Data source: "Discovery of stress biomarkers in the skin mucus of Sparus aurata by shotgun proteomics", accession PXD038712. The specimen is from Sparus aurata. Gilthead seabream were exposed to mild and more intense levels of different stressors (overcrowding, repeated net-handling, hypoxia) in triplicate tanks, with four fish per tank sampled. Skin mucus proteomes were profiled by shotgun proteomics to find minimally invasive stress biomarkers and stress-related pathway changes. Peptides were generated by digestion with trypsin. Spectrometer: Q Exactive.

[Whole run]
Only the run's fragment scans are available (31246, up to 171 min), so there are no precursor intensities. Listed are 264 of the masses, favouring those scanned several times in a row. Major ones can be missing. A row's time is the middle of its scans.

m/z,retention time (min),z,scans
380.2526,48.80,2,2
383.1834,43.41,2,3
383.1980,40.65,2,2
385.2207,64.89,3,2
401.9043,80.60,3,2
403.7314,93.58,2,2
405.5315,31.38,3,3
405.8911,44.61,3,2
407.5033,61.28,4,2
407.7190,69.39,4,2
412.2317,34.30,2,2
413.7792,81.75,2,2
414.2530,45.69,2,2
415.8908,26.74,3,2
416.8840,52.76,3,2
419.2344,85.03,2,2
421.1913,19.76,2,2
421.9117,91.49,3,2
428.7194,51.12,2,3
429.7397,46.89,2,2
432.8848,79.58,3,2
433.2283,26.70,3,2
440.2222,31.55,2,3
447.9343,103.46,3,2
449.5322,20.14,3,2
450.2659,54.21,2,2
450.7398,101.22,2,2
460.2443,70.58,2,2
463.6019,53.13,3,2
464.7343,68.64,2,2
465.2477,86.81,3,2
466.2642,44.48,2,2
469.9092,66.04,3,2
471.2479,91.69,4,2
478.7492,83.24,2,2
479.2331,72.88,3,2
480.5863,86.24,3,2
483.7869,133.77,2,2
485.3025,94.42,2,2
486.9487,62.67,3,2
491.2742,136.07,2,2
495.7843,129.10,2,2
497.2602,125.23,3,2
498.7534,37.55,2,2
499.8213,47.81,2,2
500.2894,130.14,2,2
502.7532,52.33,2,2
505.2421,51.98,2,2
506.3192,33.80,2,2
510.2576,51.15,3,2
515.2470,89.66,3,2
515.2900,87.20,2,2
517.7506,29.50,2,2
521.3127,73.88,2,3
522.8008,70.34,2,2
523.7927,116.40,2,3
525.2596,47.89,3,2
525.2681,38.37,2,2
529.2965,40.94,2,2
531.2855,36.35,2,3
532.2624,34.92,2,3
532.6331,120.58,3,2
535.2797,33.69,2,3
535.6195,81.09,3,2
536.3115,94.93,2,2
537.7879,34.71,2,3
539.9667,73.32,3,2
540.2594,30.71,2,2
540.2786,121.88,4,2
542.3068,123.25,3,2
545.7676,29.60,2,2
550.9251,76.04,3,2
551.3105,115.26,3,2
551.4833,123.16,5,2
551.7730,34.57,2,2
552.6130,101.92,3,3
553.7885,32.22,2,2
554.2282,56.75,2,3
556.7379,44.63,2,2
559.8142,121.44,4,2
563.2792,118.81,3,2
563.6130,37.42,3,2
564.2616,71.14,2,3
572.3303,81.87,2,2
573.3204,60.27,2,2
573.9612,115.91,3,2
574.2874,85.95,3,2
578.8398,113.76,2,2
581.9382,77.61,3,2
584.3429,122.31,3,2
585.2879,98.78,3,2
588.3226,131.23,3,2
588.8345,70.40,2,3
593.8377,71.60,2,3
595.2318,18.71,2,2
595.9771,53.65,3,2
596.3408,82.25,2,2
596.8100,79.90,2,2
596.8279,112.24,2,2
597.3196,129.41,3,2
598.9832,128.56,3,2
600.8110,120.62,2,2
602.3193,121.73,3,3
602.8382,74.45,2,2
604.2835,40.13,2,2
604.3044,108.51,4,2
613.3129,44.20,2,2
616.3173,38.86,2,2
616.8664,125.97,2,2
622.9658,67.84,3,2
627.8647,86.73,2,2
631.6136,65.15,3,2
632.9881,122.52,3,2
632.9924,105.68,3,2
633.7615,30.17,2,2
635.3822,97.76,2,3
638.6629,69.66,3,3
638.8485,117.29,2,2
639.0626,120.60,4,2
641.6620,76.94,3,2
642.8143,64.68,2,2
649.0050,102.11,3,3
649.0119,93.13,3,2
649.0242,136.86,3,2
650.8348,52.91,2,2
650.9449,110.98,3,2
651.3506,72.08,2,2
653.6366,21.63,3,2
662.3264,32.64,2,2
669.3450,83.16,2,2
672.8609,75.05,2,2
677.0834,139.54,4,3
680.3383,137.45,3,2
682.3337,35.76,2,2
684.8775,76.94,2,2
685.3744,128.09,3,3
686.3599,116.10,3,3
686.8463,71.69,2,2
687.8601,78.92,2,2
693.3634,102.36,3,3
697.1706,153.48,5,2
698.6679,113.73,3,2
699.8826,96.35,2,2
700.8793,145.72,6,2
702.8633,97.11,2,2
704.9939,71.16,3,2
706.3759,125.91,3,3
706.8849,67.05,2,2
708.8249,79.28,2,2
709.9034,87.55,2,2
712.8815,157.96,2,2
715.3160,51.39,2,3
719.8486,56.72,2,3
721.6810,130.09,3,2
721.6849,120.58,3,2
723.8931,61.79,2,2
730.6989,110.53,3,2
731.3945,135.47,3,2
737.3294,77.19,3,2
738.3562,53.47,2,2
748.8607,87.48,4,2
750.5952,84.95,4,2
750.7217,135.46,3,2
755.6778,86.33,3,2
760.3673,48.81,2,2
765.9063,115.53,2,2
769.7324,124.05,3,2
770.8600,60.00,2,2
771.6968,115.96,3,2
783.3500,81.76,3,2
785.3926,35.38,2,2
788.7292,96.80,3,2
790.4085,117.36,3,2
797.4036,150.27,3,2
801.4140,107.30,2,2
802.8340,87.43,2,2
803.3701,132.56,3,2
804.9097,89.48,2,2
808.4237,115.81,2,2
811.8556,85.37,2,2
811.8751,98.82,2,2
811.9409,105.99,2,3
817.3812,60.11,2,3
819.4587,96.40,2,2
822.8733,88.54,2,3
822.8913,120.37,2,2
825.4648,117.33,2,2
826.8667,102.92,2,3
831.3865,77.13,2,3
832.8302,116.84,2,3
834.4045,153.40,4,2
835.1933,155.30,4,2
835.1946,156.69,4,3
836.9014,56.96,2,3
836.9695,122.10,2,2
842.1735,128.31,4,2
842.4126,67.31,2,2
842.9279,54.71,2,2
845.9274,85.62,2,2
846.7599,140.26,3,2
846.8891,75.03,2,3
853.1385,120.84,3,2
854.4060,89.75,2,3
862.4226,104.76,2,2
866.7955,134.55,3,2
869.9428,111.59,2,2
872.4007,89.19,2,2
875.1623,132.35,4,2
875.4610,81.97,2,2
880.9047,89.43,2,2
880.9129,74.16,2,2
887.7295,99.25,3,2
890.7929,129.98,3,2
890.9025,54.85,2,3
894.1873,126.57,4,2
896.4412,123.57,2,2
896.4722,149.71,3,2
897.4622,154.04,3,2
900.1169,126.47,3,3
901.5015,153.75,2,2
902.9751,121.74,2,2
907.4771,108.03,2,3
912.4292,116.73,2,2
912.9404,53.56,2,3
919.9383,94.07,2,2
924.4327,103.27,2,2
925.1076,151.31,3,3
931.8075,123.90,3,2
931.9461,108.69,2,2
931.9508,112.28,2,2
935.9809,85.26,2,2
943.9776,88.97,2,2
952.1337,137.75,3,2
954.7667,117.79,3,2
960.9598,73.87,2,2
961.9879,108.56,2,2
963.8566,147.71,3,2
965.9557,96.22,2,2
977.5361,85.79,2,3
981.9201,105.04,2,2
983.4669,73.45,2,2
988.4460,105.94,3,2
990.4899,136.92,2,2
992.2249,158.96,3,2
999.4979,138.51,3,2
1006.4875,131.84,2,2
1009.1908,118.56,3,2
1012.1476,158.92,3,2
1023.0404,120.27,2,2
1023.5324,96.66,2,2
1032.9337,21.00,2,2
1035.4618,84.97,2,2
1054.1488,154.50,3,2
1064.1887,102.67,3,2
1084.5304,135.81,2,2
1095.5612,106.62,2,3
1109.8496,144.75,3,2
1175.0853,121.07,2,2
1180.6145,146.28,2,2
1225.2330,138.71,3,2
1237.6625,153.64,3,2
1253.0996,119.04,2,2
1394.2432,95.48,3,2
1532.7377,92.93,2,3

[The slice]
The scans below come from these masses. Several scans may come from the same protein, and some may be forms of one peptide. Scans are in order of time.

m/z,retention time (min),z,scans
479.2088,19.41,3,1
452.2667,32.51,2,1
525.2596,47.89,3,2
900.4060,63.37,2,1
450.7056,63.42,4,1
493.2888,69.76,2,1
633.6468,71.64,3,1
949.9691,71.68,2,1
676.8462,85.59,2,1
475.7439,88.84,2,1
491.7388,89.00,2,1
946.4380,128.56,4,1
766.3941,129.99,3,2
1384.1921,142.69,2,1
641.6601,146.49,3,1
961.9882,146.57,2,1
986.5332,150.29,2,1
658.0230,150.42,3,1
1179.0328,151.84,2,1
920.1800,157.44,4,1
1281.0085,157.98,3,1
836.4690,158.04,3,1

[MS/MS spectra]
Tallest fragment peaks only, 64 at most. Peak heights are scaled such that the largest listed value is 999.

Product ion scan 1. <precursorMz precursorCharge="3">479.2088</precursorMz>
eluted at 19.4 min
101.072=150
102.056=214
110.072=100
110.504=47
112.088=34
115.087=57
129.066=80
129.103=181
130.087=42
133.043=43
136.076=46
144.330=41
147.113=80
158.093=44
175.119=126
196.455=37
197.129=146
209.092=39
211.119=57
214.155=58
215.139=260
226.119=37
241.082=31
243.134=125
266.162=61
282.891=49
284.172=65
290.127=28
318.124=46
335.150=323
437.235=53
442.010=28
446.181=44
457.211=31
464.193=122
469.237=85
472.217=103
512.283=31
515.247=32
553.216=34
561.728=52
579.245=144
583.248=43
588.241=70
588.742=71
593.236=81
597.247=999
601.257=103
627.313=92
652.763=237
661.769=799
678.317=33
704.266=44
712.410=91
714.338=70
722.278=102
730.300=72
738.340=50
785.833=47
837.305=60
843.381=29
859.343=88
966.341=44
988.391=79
Top hit: LEAREDEEEC(+57.02)R
Conf.: 99%
Runners-up: nothing close
Fragment matches: y1 at 175.119; y2 at 335.150; y3 at 464.193; y4 at 593.236; y5 at 722.278; y6 at 837.305; y7 at 966.341; y8²⁺ at 561.728; y9²⁺ at 597.247; y10²⁺ at 661.769; b2 at 243.134; b6 at 714.338; b7 at 843.381; y1-NH3 at 158.093; y2-NH3 at 318.124; y3-H2O at 446.181; y5-H2O at 704.266; y8-NH3²⁺ at 553.216; y9-H2O²⁺ at 588.241; y10-H2O²⁺ at 652.763; a2 at 215.139; internal ARED at 472.217; immonium E at 102.056; immonium R-NH3 at 112.088; immonium C(cam) at 133.043; y9-H2O²⁺ isotope at 588.742

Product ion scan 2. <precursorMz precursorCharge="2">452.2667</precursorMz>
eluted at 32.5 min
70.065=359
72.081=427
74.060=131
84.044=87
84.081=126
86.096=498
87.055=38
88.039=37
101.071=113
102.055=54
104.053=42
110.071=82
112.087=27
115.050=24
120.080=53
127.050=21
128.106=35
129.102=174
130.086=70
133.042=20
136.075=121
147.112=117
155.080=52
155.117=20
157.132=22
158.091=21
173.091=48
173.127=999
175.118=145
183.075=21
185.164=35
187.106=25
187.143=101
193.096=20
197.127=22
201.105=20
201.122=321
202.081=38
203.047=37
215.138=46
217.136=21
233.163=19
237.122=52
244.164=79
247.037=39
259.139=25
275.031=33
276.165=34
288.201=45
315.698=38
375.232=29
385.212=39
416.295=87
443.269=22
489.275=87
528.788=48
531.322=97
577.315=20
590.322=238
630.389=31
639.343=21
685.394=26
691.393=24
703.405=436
Top hit: TVLTNVTR
Conf.: 99%
Runners-up: nothing close
Fragment matches: y1 at 175.118; y2 at 276.165; y3 at 375.232; y4 at 489.275; y5 at 590.322; y6 at 703.405; b2 at 201.122; y1-NH3 at 158.091; y2-NH3 at 259.139; y6-H2O at 685.394; a1 at 74.060; a2 at 173.127; internal LT-CO at 187.143; internal LT-H2O at 197.127; internal LT at 215.138; immonium V at 72.081; immonium L/I at 86.096; immonium N at 87.055; immonium R-NH3 at 112.087

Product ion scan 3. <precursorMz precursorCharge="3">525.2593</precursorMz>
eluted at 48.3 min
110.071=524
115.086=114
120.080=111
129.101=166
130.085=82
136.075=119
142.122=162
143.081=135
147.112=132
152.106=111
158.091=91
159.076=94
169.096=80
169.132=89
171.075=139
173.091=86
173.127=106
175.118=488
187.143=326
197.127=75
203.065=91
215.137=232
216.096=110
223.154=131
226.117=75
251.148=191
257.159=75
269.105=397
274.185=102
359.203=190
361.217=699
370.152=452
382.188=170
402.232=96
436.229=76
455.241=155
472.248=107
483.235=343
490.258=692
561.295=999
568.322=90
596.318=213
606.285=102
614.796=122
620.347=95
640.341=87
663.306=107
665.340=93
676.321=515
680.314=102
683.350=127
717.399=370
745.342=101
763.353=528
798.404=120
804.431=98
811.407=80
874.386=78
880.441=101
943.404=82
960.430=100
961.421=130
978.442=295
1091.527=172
Top hit: LTMHISQSDAESVR
Conf.: 99%
Runners-up: nothing close
Fragment matches: y1 at 175.118; y2 at 274.185; y3 at 361.217; y4 at 490.258; y5 at 561.295; y6 at 676.321; y7 at 763.353; y9 at 978.442; y10 at 1091.527; y11²⁺ at 614.796; y12²⁺ at 680.314; b2 at 215.137; b4 at 483.235; b5 at 596.318; b6 at 683.350; b7 at 811.407; y1-NH3 at 158.091; y2-NH3 at 257.159; y4-H2O at 472.248; y7-H2O at 745.342; y8-NH3 at 874.386; y9-H2O at 960.430; y9-NH3 at 961.421; y11-NH3²⁺ at 606.285; b2-H2O at 197.127; b6-H2O at 665.340; a2 at 187.143; a4 at 455.241; a5 at 568.322; internal SD at 203.065; internal SQ at 216.096; internal HI-CO at 223.154; internal HI at 251.148; internal MH at 269.105; internal TMH at 370.152; internal MHI at 382.188; immonium H at 110.071

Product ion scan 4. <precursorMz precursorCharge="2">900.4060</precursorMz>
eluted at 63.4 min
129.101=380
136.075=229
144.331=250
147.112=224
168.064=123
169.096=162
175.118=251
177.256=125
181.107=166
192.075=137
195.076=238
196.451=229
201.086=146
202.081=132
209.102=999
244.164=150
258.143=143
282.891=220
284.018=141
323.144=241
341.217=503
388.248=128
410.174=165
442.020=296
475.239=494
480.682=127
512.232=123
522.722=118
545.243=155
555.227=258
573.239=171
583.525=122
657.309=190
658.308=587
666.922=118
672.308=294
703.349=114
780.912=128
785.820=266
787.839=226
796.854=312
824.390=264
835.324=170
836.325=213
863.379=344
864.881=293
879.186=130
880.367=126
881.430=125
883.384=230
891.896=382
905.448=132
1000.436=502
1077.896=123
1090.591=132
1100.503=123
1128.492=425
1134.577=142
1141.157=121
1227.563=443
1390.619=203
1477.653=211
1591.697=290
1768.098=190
Top hit: AHNSYVQHC(+57.02)IDWNR
Conf.: 99%
Runners-up: nothing close
Fragment matches: y1 at 175.118; y3 at 475.239; y5 at 703.349; y6 at 863.379; y7 at 1000.436; y8 at 1128.492; y9 at 1227.563; y10 at 1390.619; y11 at 1477.653; y12 at 1591.697; y13²⁺ at 864.881; b2 at 209.102; b3 at 323.144; b4 at 410.174; b5 at 573.239; b6 at 672.308; y12-NH3²⁺ at 787.839; b5-H2O at 555.227; a2 at 181.107; a5 at 545.243; internal NS at 202.081; immonium Y at 136.075

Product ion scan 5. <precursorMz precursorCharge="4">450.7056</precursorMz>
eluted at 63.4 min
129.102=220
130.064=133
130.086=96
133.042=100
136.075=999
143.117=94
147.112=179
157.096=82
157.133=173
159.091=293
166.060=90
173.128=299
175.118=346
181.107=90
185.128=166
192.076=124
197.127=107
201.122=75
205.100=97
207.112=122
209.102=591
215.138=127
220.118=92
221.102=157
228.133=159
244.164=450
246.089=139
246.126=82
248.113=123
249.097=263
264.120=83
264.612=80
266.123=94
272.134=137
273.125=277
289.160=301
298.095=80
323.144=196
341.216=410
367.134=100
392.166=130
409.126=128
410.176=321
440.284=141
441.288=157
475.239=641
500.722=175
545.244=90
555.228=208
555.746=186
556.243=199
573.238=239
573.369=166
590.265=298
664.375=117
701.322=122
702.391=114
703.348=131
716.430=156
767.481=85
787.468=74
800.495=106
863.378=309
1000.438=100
Same neutral mass as scan 4, at another charge and at about the same time. Recurring here: that scan's b3, b4, b5, y1, y3, y5, y6 and y7.
Top hit: AHNSYVQHC(+57.02)IDWNR
Conf.: 99%
Runners-up: nothing close
Fragment matches: y1 at 175.118; y2 at 289.160; y3 at 475.239; y4 at 590.265; y5 at 703.348; y6 at 863.378; y7 at 1000.438; y7²⁺ at 500.722; b2 at 209.102; b3 at 323.144; b4 at 410.176; b5 at 573.238; y2-NH3 at 272.134; y8-H2O²⁺ at 555.746; y8-NH3²⁺ at 556.243; b4-H2O at 392.166; b5-H2O at 555.228; a2 at 181.107; a5 at 545.244; internal VQ at 228.133; internal QH at 266.123; internal HC(+57.02) at 298.095; immonium C(cam) at 133.042; immonium Y at 136.075; immonium W at 159.091

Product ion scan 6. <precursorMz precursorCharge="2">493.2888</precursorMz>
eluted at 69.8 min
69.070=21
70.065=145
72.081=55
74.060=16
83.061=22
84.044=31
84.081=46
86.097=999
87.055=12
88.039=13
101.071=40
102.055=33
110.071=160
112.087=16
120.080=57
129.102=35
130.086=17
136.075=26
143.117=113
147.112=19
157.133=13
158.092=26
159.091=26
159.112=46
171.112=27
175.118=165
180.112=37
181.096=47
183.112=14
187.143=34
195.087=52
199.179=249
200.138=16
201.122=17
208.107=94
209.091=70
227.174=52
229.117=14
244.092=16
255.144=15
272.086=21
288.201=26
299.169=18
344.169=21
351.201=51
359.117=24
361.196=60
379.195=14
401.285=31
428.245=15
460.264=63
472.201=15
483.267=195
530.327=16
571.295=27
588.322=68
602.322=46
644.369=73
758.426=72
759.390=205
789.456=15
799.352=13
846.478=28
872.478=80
Top hit: ILDNEILR
Conf.: 99%
Runners-up: nothing close
Fragment matches: y1 at 175.118; y2 at 288.201; y3 at 401.285; y4 at 530.327; y5 at 644.369; y6 at 759.390; y7 at 872.478; b2 at 227.174; y1-NH3 at 158.092; a2 at 199.179; internal LD-CO at 201.122; internal LD at 229.117; internal NE at 244.092; internal DNE at 359.117; internal LDNE at 472.201; immonium E-H2O at 84.044; immonium L/I at 86.097; immonium N at 87.055; immonium D at 88.039; immonium E at 102.055; immonium R-NH3 at 112.087

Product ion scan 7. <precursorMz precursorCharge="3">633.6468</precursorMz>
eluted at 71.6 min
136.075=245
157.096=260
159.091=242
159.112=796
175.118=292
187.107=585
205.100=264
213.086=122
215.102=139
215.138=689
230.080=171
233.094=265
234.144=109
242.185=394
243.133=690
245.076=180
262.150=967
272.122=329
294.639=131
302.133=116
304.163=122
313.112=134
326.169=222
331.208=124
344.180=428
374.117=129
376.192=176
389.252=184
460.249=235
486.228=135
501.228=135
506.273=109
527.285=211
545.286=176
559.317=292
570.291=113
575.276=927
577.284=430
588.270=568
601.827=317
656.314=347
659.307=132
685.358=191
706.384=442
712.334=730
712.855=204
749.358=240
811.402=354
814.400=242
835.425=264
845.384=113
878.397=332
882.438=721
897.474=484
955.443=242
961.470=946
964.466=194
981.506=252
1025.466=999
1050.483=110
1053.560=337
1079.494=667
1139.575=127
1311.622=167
Top hit: IETMLGDSAVAVHPTDSR
Conf.: 99%
Runners-up: nothing close
Fragment matches: y1 at 175.118; y2 at 262.150; y5 at 575.276; y6 at 712.334; y7 at 811.402; y8 at 882.438; y9 at 981.506; y11 at 1139.575; y11²⁺ at 570.291; y13 at 1311.622; y13²⁺ at 656.314; y14²⁺ at 712.855; b2 at 243.133; b3 at 344.180; b3-H2O at 326.169; a2 at 215.138
Probable co-eluting peptide: DVGVGQLLHDSK [z=2] - b2 at 215.102; y2 at 234.144; b3 at 272.122; y4 at 486.228; y8 at 897.474; y10 at 1053.560

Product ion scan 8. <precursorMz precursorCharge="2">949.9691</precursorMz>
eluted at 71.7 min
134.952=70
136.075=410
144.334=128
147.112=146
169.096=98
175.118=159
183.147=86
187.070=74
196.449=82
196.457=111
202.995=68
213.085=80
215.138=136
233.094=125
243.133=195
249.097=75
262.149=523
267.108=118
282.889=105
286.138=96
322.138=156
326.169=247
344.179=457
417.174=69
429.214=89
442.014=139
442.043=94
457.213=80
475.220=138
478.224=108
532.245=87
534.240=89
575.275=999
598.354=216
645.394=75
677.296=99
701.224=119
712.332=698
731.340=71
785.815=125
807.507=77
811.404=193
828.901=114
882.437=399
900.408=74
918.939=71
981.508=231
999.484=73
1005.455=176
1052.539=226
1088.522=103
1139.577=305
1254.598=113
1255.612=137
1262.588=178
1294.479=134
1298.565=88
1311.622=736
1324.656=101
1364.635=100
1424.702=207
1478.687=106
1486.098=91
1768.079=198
Same neutral mass as scan 7, at another charge and at about the same time. The peaks in common include that scan's y2, y5, y6, y7, y8, y9, y11 and y13.
Top hit: IETMLGDSAVAVHPTDSR
Conf.: 99%
Runners-up: nothing close
Fragment matches: y1 at 175.118; y2 at 262.149; y4 at 478.224; y5 at 575.275; y6 at 712.332; y7 at 811.404; y8 at 882.437; y9 at 981.508; y10 at 1052.539; y11 at 1139.577; y12 at 1254.598; y13 at 1311.622; y14 at 1424.702; y16²⁺ at 828.901; b2 at 243.133; b3 at 344.179; b4 at 475.220; b11 at 1088.522; b13 at 1324.656; b3-H2O at 326.169; b4-H2O at 457.213; b9-H2O at 900.408; b10-H2O at 999.484; a2 at 215.138; internal TM at 233.094; internal LGD at 286.138; y12 isotope at 1255.612

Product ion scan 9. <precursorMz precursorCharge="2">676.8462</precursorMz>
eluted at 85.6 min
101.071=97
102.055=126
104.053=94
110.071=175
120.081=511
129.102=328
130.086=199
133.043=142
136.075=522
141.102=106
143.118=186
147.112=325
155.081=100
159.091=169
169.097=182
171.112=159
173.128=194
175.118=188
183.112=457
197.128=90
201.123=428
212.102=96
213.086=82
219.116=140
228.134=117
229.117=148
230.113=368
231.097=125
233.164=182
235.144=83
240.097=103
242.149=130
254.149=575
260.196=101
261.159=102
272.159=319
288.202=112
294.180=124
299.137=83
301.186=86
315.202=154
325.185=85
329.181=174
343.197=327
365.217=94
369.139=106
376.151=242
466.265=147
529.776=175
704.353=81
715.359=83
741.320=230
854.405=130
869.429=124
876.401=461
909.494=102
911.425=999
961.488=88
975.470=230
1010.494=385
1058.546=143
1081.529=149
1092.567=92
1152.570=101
Top hit: LSAAVGLC(+57.02)DTAFK
Conf.: 99%
Runners-up: nothing close
Fragment matches: y1 at 147.112; y2 at 294.180; y3 at 365.217; y4 at 466.265; y6 at 741.320; y7 at 854.405; y8 at 911.425; y9 at 1010.494; y10 at 1081.529; y11 at 1152.570; b2 at 201.123; b3 at 272.159; b4 at 343.197; y1-H2O at 129.102; y1-NH3 at 130.086; b2-H2O at 183.112; b3-H2O at 254.149; b4-H2O at 325.185; a2 at 173.128; a4 at 315.202; internal AV-CO at 143.118; internal AV at 171.112; internal SAA-H2O at 212.102; internal AVG at 228.134; internal SAA at 230.113; internal AAV at 242.149; internal SAAV at 329.181; immonium F at 120.081; immonium C(cam) at 133.043

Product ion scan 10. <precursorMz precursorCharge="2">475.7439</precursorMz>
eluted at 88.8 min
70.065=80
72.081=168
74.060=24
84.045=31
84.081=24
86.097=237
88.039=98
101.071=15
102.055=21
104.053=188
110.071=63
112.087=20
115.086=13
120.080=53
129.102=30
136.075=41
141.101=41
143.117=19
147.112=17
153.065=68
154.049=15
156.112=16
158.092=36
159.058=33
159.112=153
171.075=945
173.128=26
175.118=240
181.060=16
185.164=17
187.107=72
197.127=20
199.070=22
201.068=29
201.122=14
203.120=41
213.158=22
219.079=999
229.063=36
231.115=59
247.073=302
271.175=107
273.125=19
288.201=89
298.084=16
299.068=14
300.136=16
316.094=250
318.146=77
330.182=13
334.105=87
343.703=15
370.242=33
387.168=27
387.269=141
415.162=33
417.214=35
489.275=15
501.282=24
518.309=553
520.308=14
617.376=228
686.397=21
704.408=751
Top hit: DMSVMVLR
Conf.: 99%
Runners-up: nothing close
Fragment matches: y1 at 175.118; y2 at 288.201; y3 at 387.269; y4 at 518.309; y5 at 617.376; y6 at 704.408; b2 at 247.073; b3 at 334.105; y1-NH3 at 158.092; y2-NH3 at 271.175; y3-NH3 at 370.242; y4-NH3 at 501.282; y6-H2O at 686.397; y6-H2O²⁺ at 343.703; b2-H2O at 229.063; b3-H2O at 316.094; b4-H2O at 415.162; a1 at 88.039; a2 at 219.079; internal SV-CO at 159.112; internal VL-CO at 185.164; internal SV at 187.107; internal VM-CO at 203.120; internal VL at 213.158; internal VM at 231.115; internal MSV-H2O at 300.136; internal MSV at 318.146; internal VMV at 330.182; internal SVMV at 417.214; immonium V at 72.081; immonium L/I at 86.097; immonium M at 104.053; immonium R-NH3 at 112.087

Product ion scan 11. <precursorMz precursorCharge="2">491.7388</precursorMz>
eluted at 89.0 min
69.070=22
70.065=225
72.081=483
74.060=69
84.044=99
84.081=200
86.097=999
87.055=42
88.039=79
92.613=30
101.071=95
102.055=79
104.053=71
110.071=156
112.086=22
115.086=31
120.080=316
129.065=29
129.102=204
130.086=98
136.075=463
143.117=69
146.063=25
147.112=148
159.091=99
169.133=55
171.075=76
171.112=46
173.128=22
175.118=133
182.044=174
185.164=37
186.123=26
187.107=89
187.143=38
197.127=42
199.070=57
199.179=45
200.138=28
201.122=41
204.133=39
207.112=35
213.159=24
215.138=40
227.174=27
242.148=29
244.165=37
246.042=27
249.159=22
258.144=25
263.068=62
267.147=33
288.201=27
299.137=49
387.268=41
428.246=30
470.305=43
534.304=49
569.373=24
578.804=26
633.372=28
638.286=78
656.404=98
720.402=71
Relative to scan 10, the neutral mass is about 31.99 Da heavier. Recurring here: that scan's y1, y2 and y3.
Top hit: DM(+15.99)SVM(+15.99)VLR
Conf.: 99%
Runners-up: nothing close
Fragment matches: y1 at 175.118; y2 at 288.201; y3 at 387.268; y4 at 534.304; y5 at 633.372; y6 at 720.402; b2 at 263.068; y4-CH4SO at 470.305; y5-CH4SO at 569.373; y6-CH4SO at 656.404; b2-CH4SO at 199.070; a1 at 88.039; immonium V at 72.081; immonium L/I at 86.097; immonium M at 104.053; immonium R-NH3 at 112.086

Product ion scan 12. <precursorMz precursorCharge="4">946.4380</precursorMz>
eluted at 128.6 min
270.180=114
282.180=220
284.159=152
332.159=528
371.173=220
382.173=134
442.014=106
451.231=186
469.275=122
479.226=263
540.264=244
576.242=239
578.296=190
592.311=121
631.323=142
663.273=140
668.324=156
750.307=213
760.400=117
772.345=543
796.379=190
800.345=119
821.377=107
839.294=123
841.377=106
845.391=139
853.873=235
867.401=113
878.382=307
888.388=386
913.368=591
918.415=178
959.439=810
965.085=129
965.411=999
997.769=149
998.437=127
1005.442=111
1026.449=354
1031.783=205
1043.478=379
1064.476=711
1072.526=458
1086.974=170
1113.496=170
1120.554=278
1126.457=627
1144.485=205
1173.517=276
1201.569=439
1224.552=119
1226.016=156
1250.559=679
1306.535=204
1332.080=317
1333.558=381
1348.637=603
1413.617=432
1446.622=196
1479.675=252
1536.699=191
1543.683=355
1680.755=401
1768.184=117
Top hit: IPAYFVTVNDPSVKPGEDMDGHYWVSGSTEEEAR
Conf.: 90%
Runners-up: nothing close
Fragment matches: y8 at 878.382; y9 at 965.411; y10 at 1064.476; y11 at 1250.559; y12 at 1413.617; y20²⁺ at 1126.457; y24²⁺ at 1332.080; y24³⁺ at 888.388; y26²⁺ at 1446.622; y27³⁺ at 997.769; y30³⁺ at 1113.496; b3 at 282.180; b5 at 592.311; b10 at 1120.554; internal PSV at 284.159; internal PAY at 332.159; internal AYF at 382.173; internal PAYF at 479.226; internal PAYFV at 578.296

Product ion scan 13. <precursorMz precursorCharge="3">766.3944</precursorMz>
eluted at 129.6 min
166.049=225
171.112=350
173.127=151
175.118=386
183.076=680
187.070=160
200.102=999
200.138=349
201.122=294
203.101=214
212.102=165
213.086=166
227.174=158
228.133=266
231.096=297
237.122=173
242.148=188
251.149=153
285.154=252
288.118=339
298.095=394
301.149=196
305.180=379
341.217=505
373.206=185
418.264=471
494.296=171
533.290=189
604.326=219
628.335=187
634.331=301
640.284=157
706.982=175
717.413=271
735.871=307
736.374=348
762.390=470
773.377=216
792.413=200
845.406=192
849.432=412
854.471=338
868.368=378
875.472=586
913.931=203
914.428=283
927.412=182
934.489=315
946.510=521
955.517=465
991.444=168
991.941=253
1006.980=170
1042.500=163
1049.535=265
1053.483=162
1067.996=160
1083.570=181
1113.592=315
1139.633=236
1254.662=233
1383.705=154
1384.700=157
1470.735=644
Top hit: AQTEGINISEDALTHLADIGTK
Conf.: 99%
Runners-up: nothing close
Fragment matches: y3 at 305.180; y4 at 418.264; y5 at 533.290; y6 at 604.326; y7 at 717.413; y8 at 854.471; y9 at 955.517; y11 at 1139.633; y12 at 1254.662; y13 at 1383.705; y14 at 1470.735; y14²⁺ at 735.871; y15²⁺ at 792.413; y16²⁺ at 849.432; y18²⁺ at 934.489; y20²⁺ at 1049.535; b2 at 200.102; b3 at 301.149; y4-NH3²⁺ at 201.122; b2-NH3 at 183.076; internal GIN at 285.154; internal TEG at 288.118; internal INI at 341.217; y14²⁺ isotope at 736.374; y13 isotope at 1384.700
Probable co-eluting peptide: HC(+57.02)QTLGGNLASVHSFDEQHAIQSMIQR [z=4] - y1 at 175.118; b2 at 298.095; y5 at 634.331; b5 at 640.284; y6 at 762.390; b8 at 868.368; y7 at 875.472; y8 at 946.510; y9 at 1083.570

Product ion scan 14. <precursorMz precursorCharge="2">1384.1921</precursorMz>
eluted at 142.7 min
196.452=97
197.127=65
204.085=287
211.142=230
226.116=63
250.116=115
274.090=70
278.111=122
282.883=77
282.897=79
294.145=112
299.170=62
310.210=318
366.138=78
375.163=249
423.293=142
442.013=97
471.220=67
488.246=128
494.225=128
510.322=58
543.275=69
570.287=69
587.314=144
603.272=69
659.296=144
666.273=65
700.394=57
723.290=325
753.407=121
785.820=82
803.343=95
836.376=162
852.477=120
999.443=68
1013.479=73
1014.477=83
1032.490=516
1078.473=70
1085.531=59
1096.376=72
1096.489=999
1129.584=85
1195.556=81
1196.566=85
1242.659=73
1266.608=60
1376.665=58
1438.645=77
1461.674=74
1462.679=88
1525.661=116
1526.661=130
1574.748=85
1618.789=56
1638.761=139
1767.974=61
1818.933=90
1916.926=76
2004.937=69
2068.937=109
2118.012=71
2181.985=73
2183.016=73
Top hit: NYPIVLSNEVLSNEVPYLGGDAEM(+15.99)K
Conf.: 90%
Runners-up: nothing close
Fragment matches: y2 at 294.145; y4 at 494.225; y6 at 666.273; y7 at 723.290; y8 at 836.376; y9 at 999.443; y10 at 1096.489; y11 at 1195.556; y13 at 1438.645; y14 at 1525.661; y15 at 1638.761; b2 at 278.111; b3 at 375.163; b4 at 488.246; b5 at 587.314; b6 at 700.394; b10 at 1129.584; b11 at 1242.659; y7-CH4SO at 659.296; y10-CH4SO at 1032.490; y10-H2O at 1078.473; y14-CH4SO at 1461.674; y15-CH4SO at 1574.748; b4-NH3 at 471.220; b5-NH3 at 570.287; b9-NH3 at 1013.479; a2 at 250.116; internal VP at 197.127; internal PI at 211.142; internal PIV at 310.210; internal PIVL at 423.293; internal PIVLS at 510.322; internal PYLGGD at 603.272; b9-NH3 isotope at 1014.477; y11 isotope at 1196.566; y14-CH4SO isotope at 1462.679; y14 isotope at 1526.661

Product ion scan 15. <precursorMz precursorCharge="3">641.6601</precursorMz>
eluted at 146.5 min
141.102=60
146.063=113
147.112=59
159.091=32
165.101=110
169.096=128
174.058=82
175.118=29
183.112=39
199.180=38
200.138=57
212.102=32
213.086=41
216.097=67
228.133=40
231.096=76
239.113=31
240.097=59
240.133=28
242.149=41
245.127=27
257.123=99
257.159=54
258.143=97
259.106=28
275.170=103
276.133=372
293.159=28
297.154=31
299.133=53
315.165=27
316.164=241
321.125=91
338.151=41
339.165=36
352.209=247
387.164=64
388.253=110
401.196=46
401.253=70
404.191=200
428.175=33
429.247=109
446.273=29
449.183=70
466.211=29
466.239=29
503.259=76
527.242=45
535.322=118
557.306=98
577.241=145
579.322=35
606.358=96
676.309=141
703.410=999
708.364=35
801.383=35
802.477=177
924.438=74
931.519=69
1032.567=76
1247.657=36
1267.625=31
Top hit: (+42.01)-MFQQVSQTEVPAFLQK
Conf.: 99%
Runners-up: nothing close
Fragment matches: y1 at 147.112; y2 at 275.170; y3 at 388.253; y4 at 535.322; y5 at 606.358; y6 at 703.410; y6²⁺ at 352.209; y7 at 802.477; y8 at 931.519; y9 at 1032.567; y11 at 1247.657; b1 at 174.058; b2 at 321.125; b3 at 449.183; b4 at 577.241; b5 at 676.309; y2-H2O at 257.159; y2-NH3 at 258.143; a1 at 146.063; internal PA-CO at 141.102; internal PA at 169.096; internal QV-CO at 200.138; internal TE-H2O at 213.086; internal SQ at 216.097; internal QV at 228.133; internal TE at 231.096; internal LQ at 242.149; internal QQ at 257.123; internal FQ at 276.133; internal QVS-H2O at 297.154; internal QVS at 315.165; internal PAF at 316.164; internal FQQ at 404.191; internal PAFL at 429.247; internal FQQV at 503.259; internal PAFLQ at 557.306

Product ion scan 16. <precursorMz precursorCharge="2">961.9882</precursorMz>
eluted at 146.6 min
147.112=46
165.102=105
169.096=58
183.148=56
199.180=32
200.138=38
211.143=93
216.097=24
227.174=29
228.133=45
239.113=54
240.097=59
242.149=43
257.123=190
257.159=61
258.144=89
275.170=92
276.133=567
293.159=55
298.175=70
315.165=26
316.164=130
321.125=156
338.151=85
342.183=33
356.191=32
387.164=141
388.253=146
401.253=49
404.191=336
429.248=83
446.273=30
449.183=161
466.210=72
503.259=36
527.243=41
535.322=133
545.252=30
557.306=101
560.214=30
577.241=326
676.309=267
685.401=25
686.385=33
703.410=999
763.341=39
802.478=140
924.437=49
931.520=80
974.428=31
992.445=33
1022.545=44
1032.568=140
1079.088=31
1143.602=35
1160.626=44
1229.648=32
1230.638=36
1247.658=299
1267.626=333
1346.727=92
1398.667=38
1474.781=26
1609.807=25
Same neutral mass as scan 15, at another charge and at about the same time. Recurring here: scan 15's y2, y3, y4, y6, y7, y8, y9 and y11.
Top hit: (+42.01)-MFQQVSQTEVPAFLQK
Conf.: 99%
Runners-up: nothing close
Fragment matches: y1 at 147.112; y2 at 275.170; y3 at 388.253; y4 at 535.322; y6 at 703.410; y7 at 802.478; y8 at 931.520; y9 at 1032.568; y10 at 1160.626; y11 at 1247.658; y12 at 1346.727; y13 at 1474.781; b2 at 321.125; b3 at 449.183; b4 at 577.241; b5 at 676.309; b6 at 763.341; b8 at 992.445; y2-H2O at 257.159; y2-NH3 at 258.144; y6-NH3 at 686.385; y10-NH3 at 1143.602; y11-H2O at 1229.648; y11-NH3 at 1230.638; b4-NH3 at 560.214; b8-H2O at 974.428; internal PA at 169.096; internal QV-CO at 200.138; internal SQ at 216.097; internal QV at 228.133; internal LQ at 242.149; internal QQ at 257.123; internal FQ at 276.133; internal QVS at 315.165; internal PAF at 316.164; internal QQV at 356.191; internal FQQ at 404.191; internal PAFL at 429.248; internal FQQV at 503.259; internal PAFLQ at 557.306

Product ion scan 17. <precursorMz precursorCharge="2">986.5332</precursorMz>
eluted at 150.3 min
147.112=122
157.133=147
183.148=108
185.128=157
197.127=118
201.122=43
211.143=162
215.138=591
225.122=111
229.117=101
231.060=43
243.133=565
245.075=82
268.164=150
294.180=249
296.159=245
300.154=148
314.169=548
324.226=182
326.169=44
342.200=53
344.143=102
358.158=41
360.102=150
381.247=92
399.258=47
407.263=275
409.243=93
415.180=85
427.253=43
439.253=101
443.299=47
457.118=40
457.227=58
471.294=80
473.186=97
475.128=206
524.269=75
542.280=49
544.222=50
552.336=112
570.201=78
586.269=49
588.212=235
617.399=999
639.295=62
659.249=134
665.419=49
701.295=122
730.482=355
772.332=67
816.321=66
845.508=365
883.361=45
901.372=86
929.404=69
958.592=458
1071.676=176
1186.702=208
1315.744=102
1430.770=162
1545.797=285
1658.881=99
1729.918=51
Top hit: ELALDDEDIIDLPILFK
Conf.: 99%
Runners-up: nothing close
Fragment matches: y1 at 147.112; y2 at 294.180; y3 at 407.263; y5 at 617.399; y6 at 730.482; y7 at 845.508; y8 at 958.592; y9 at 1071.676; y10 at 1186.702; y11 at 1315.744; y12 at 1430.770; y13 at 1545.797; y14 at 1658.881; y15 at 1729.918; b2 at 243.133; b3 at 314.169; b4 at 427.253; b5 at 542.280; b8 at 901.372; b2-H2O at 225.122; b3-H2O at 296.159; b4-H2O at 409.243; b5-H2O at 524.269; b6-H2O at 639.295; b8-H2O at 883.361; a2 at 215.138; a4 at 399.258; internal LA-CO at 157.133; internal LP-CO at 183.148; internal LA at 185.128; internal LD-CO at 201.122; internal LP at 211.143; internal LD at 229.117; internal DD at 231.060; internal DE at 245.075; internal ALD at 300.154; internal LPI at 324.226; internal DLP at 326.169; internal DII at 342.200; internal LDD at 344.143; internal EDI at 358.158; internal DDE at 360.102; internal ALDD at 415.180; internal IDLP at 439.253; internal DIID at 457.227; internal PILF at 471.294; internal LDDE at 473.186; internal DDED at 475.128

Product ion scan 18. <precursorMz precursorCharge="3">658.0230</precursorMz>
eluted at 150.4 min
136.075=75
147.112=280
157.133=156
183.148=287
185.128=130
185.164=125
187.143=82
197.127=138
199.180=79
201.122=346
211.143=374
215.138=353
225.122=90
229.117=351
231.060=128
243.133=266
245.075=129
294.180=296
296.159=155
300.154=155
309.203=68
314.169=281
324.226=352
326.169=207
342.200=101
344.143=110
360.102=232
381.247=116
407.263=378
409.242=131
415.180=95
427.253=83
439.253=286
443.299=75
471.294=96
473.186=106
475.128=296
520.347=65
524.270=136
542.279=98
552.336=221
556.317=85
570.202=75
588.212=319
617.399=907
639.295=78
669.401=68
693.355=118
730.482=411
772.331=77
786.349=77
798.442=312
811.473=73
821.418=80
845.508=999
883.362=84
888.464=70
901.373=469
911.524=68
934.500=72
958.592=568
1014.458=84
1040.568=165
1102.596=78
The same neutral mass as scan 17, in a different charge state and at about the same time. Recurring here: scan 17's b8, y1, y2, y3, y5, y6, y7 and y8.
Top hit: ELALDDEDIIDLPILFK
Conf.: 99%
Runners-up: nothing close
Fragment matches: y1 at 147.112; y2 at 294.180; y3 at 407.263; y4 at 520.347; y5 at 617.399; y5²⁺ at 309.203; y6 at 730.482; y7 at 845.508; y8 at 958.592; b2 at 243.133; b3 at 314.169; b4 at 427.253; b5 at 542.279; b7 at 786.349; b8 at 901.373; b9 at 1014.458; b2-H2O at 225.122; b3-H2O at 296.159; b4-H2O at 409.242; b5-H2O at 524.270; b6-H2O at 639.295; b8-H2O at 883.362; a2 at 215.138; internal LA-CO at 157.133; internal LP-CO at 183.148; internal LA at 185.128; internal LD-CO at 201.122; internal LP at 211.143; internal LD at 229.117; internal DD at 231.060; internal DE at 245.075; internal ALD at 300.154; internal LPI at 324.226; internal DLP at 326.169; internal DII at 342.200; internal LDD at 344.143; internal DDE at 360.102; internal ALDD at 415.180; internal IDLP at 439.253; internal PILF at 471.294; internal LDDE at 473.186; internal DDED at 475.128

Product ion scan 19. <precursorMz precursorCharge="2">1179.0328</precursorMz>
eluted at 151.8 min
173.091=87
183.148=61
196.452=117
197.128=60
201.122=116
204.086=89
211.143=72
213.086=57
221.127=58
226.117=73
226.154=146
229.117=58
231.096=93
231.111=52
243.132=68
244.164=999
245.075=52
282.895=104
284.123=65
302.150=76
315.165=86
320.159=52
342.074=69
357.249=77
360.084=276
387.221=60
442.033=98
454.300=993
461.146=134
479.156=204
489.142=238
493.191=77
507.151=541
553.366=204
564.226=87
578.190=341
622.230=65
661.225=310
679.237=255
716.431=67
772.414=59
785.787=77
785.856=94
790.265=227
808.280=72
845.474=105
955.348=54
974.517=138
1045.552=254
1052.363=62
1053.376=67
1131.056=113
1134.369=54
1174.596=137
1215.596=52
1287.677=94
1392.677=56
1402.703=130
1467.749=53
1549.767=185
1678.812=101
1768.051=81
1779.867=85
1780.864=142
Top hit: C(+39.99)DTFATEFDLEAEEYVPLPK
Conf.: 70%
Runners-up: nothing close
Fragment matches: y2 at 244.164; y3 at 357.249; y4 at 454.300; y5 at 553.366; y6 at 716.431; y7 at 845.474; y8 at 974.517; y9 at 1045.552; y10 at 1174.596; y11 at 1287.677; y12 at 1402.703; y13 at 1549.767; y14 at 1678.812; y15 at 1779.867; b3 at 360.084; b4 at 507.151; b5 at 578.190; b6 at 679.237; b7 at 808.280; b8 at 955.348; y2-H2O at 226.154; b3-H2O at 342.074; b4-H2O at 489.142; b6-H2O at 661.225; b7-H2O at 790.265; b9-H2O at 1052.363; a4 at 479.156; internal AT at 173.091; internal PL-CO at 183.148; internal VP at 197.128; internal DL-CO at 201.122; internal PL at 211.143; internal TE-H2O at 213.086; internal DL at 229.117; internal TE at 231.096; internal LE at 243.132; internal TFA-H2O at 302.150; internal TFA at 320.159; internal TEFD at 493.191; y15 isotope at 1780.864

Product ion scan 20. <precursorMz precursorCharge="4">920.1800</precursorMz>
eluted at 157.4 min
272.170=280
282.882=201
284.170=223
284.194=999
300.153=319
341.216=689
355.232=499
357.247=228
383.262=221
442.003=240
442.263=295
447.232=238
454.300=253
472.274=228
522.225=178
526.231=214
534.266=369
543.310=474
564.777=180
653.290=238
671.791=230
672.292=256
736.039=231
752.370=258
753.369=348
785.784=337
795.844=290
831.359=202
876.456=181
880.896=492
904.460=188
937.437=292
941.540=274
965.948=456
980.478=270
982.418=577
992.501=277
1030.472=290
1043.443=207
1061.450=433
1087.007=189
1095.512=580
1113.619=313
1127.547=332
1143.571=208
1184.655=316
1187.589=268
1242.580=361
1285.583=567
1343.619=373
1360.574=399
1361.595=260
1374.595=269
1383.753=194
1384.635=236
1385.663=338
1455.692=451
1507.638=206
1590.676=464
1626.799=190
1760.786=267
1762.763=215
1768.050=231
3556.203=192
Top hit: VNGSC(+57.02)ALETEMLSLLEGLGLSC(+57.02)TFIDDFASYHK
Conf.: 90%
Runners-up: nothing close
Fragment matches: y2 at 284.170; y3 at 447.232; y4 at 534.266; y6 at 752.370; y8 at 982.418; y9 at 1095.512; y10 at 1242.580; y11 at 1343.619; y13 at 1590.676; y13²⁺ at 795.844; y15 at 1760.786; y15²⁺ at 880.896; y16²⁺ at 937.437; y17²⁺ at 965.948; y18²⁺ at 1030.472; y19²⁺ at 1087.007; b8 at 831.359; b10 at 1061.450; b10-H2O at 1043.443; b13-H2O at 1374.595; internal LGL at 284.194; internal LEG at 300.153; internal GLGL at 341.216

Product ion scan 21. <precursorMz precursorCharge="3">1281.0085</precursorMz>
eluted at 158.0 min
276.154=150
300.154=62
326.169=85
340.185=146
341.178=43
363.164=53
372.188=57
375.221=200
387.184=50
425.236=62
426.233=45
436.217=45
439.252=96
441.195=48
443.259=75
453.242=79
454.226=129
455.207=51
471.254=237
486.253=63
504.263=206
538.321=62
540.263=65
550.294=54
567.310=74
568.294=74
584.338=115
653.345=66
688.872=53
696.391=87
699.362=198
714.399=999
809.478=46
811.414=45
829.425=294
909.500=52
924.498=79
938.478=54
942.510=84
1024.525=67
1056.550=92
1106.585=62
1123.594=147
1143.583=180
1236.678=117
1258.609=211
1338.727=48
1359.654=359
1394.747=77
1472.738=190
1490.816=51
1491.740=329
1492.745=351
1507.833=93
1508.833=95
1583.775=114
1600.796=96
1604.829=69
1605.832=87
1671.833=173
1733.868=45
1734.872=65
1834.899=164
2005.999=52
Top hit: SLGNVIDPLDVITGISLEGLYAQLTDSNLDPIEVEK
Conf.: 99%
Runners-up: nothing close
Fragment matches: y2 at 276.154; y3 at 375.221; y4 at 504.263; y6 at 714.399; y7 at 829.425; y8 at 942.510; y9 at 1056.550; y10 at 1143.583; y11 at 1258.609; y12 at 1359.654; y13 at 1472.738; y14 at 1600.796; y15 at 1671.833; y16 at 1834.899; b4 at 372.188; b5 at 471.254; b6 at 584.338; b7 at 699.362; b9 at 909.500; b10 at 1024.525; b11 at 1123.594; b12 at 1236.678; b14 at 1394.747; b15 at 1507.833; y4-H2O at 486.253; y6-H2O at 696.391; y7-H2O at 811.414; y8-H2O at 924.498; y14-NH3 at 1583.775; b5-H2O at 453.242; b5-NH3 at 454.226; b6-NH3 at 567.310; a5 at 443.259; internal LEG at 300.154; internal IDP at 326.169; internal PIE at 340.185; internal YAQ at 363.164; internal SLEG at 387.184; internal VIDP at 425.236; internal IDPL at 439.252; internal DPLD at 441.195; internal PLDVI at 538.321; internal PIEVE at 568.294; b15 isotope at 1508.833

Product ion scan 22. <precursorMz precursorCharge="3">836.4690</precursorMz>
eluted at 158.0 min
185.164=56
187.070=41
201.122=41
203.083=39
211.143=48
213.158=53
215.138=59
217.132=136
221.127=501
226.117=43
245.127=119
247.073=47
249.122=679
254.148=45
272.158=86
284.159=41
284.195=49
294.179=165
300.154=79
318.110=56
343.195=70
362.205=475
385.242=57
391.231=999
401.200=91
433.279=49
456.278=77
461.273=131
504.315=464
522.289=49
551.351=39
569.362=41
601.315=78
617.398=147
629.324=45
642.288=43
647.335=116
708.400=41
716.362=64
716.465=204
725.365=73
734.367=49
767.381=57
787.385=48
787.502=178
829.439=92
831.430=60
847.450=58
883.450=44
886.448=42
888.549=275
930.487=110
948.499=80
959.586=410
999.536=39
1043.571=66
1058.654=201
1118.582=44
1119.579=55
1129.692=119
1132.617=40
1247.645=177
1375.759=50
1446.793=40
Top hit: TFLVGESITLADMAVATAVLLPFK
Conf.: 99%
Runners-up: nothing close
Fragment matches: y2 at 294.179; y3 at 391.231; y4 at 504.315; y5 at 617.398; y6 at 716.465; y7 at 787.502; y8 at 888.549; y9 at 959.586; y10 at 1058.654; y11 at 1129.692; y13 at 1375.759; y14 at 1446.793; b2 at 249.122; b3 at 362.205; b4 at 461.273; b6 at 647.335; b7 at 734.367; b8 at 847.450; b9 at 948.499; b11 at 1132.617; b12 at 1247.645; b6-H2O at 629.324; b7-H2O at 716.362; b8-H2O at 829.439; b9-H2O at 930.487; b10-H2O at 1043.571; a2 at 221.127; a4 at 433.279; internal LV-CO at 185.164; internal GE at 187.070; internal SI at 201.122; internal MA at 203.083; internal LP at 211.143; internal LV at 213.158; internal IT at 215.138; internal PF-CO at 217.132; internal PF at 245.127; internal DM at 247.073; internal VAT-H2O at 254.148; internal VAT at 272.158; internal AVL at 284.195; internal LAD at 300.154; internal ADM at 318.110; internal AVAT at 343.195; internal TAVL at 385.242; internal TLAD at 401.200

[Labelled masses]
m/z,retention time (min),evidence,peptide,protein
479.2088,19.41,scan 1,LEAREDEEEC(+57.02)R,PADI1
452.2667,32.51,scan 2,TVLTNVTR,VARS1
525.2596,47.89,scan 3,LTMHISQSDAESVR,PADI1
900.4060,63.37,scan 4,AHNSYVQHC(+57.02)IDWNR,PADI1
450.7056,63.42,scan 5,AHNSYVQHC(+57.02)IDWNR,PADI1
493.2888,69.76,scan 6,ILDNEILR,PADI1
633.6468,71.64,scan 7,IETMLGDSAVAVHPTDSR,VARS1
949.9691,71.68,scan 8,IETMLGDSAVAVHPTDSR,VARS1
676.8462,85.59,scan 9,LSAAVGLC(+57.02)DTAFK,VARS1
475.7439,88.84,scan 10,DMSVMVLR,PADI1
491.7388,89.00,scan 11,DM(+15.99)SVM(+15.99)VLR,PADI1
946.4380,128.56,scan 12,IPAYFVTVNDPSVKPGEDMDGHYWVSGSTEEEAR,VARS1
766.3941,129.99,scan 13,AQTEGINISEDALTHLADIGTK,RUVBL1
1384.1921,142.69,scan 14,NYPIVLSNEVLSNEVPYLGGDAEM(+15.99)K,PADI1
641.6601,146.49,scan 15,(+42.01)-MFQQVSQTEVPAFLQK,PADI1
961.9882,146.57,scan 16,(+42.01)-MFQQVSQTEVPAFLQK,PADI1
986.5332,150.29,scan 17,ELALDDEDIIDLPILFK,PADI1
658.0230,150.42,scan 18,ELALDDEDIIDLPILFK,PADI1
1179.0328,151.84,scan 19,C(+39.99)DTFATEFDLEAEEYVPLPK (uncertain),"RUVBL1, if the peptide is right"
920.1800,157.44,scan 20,VNGSC(+57.02)ALETEMLSLLEGLGLSC(+57.02)TFIDDFASYHK,PADI1
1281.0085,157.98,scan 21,SLGNVIDPLDVITGISLEGLYAQLTDSNLDPIEVEK,VARS1
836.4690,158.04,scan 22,TFLVGESITLADMAVATAVLLPFK,VARS1

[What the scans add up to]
- Scans 1, 3, 4, 5, 6, 10, 11, 14, 15, 16, 17, 18 and 20: 9 peptides of protein-arginine deiminase (PADI1, A0A671YIK1). These scans cover residues 1-16, 196-203, 216-229, 252-276, 557-578, 584-611 and 639-671 of its 696 residues.
- Scans 2, 7, 8, 9, 12, 21 and 22: 6 peptides of Valine--tRNA ligase (VARS1, A0A671YKS2). These scans cover residues 142-165, 174-181, 545-562, 738-771, 873-908 and 998-1010 of its 1277 residues.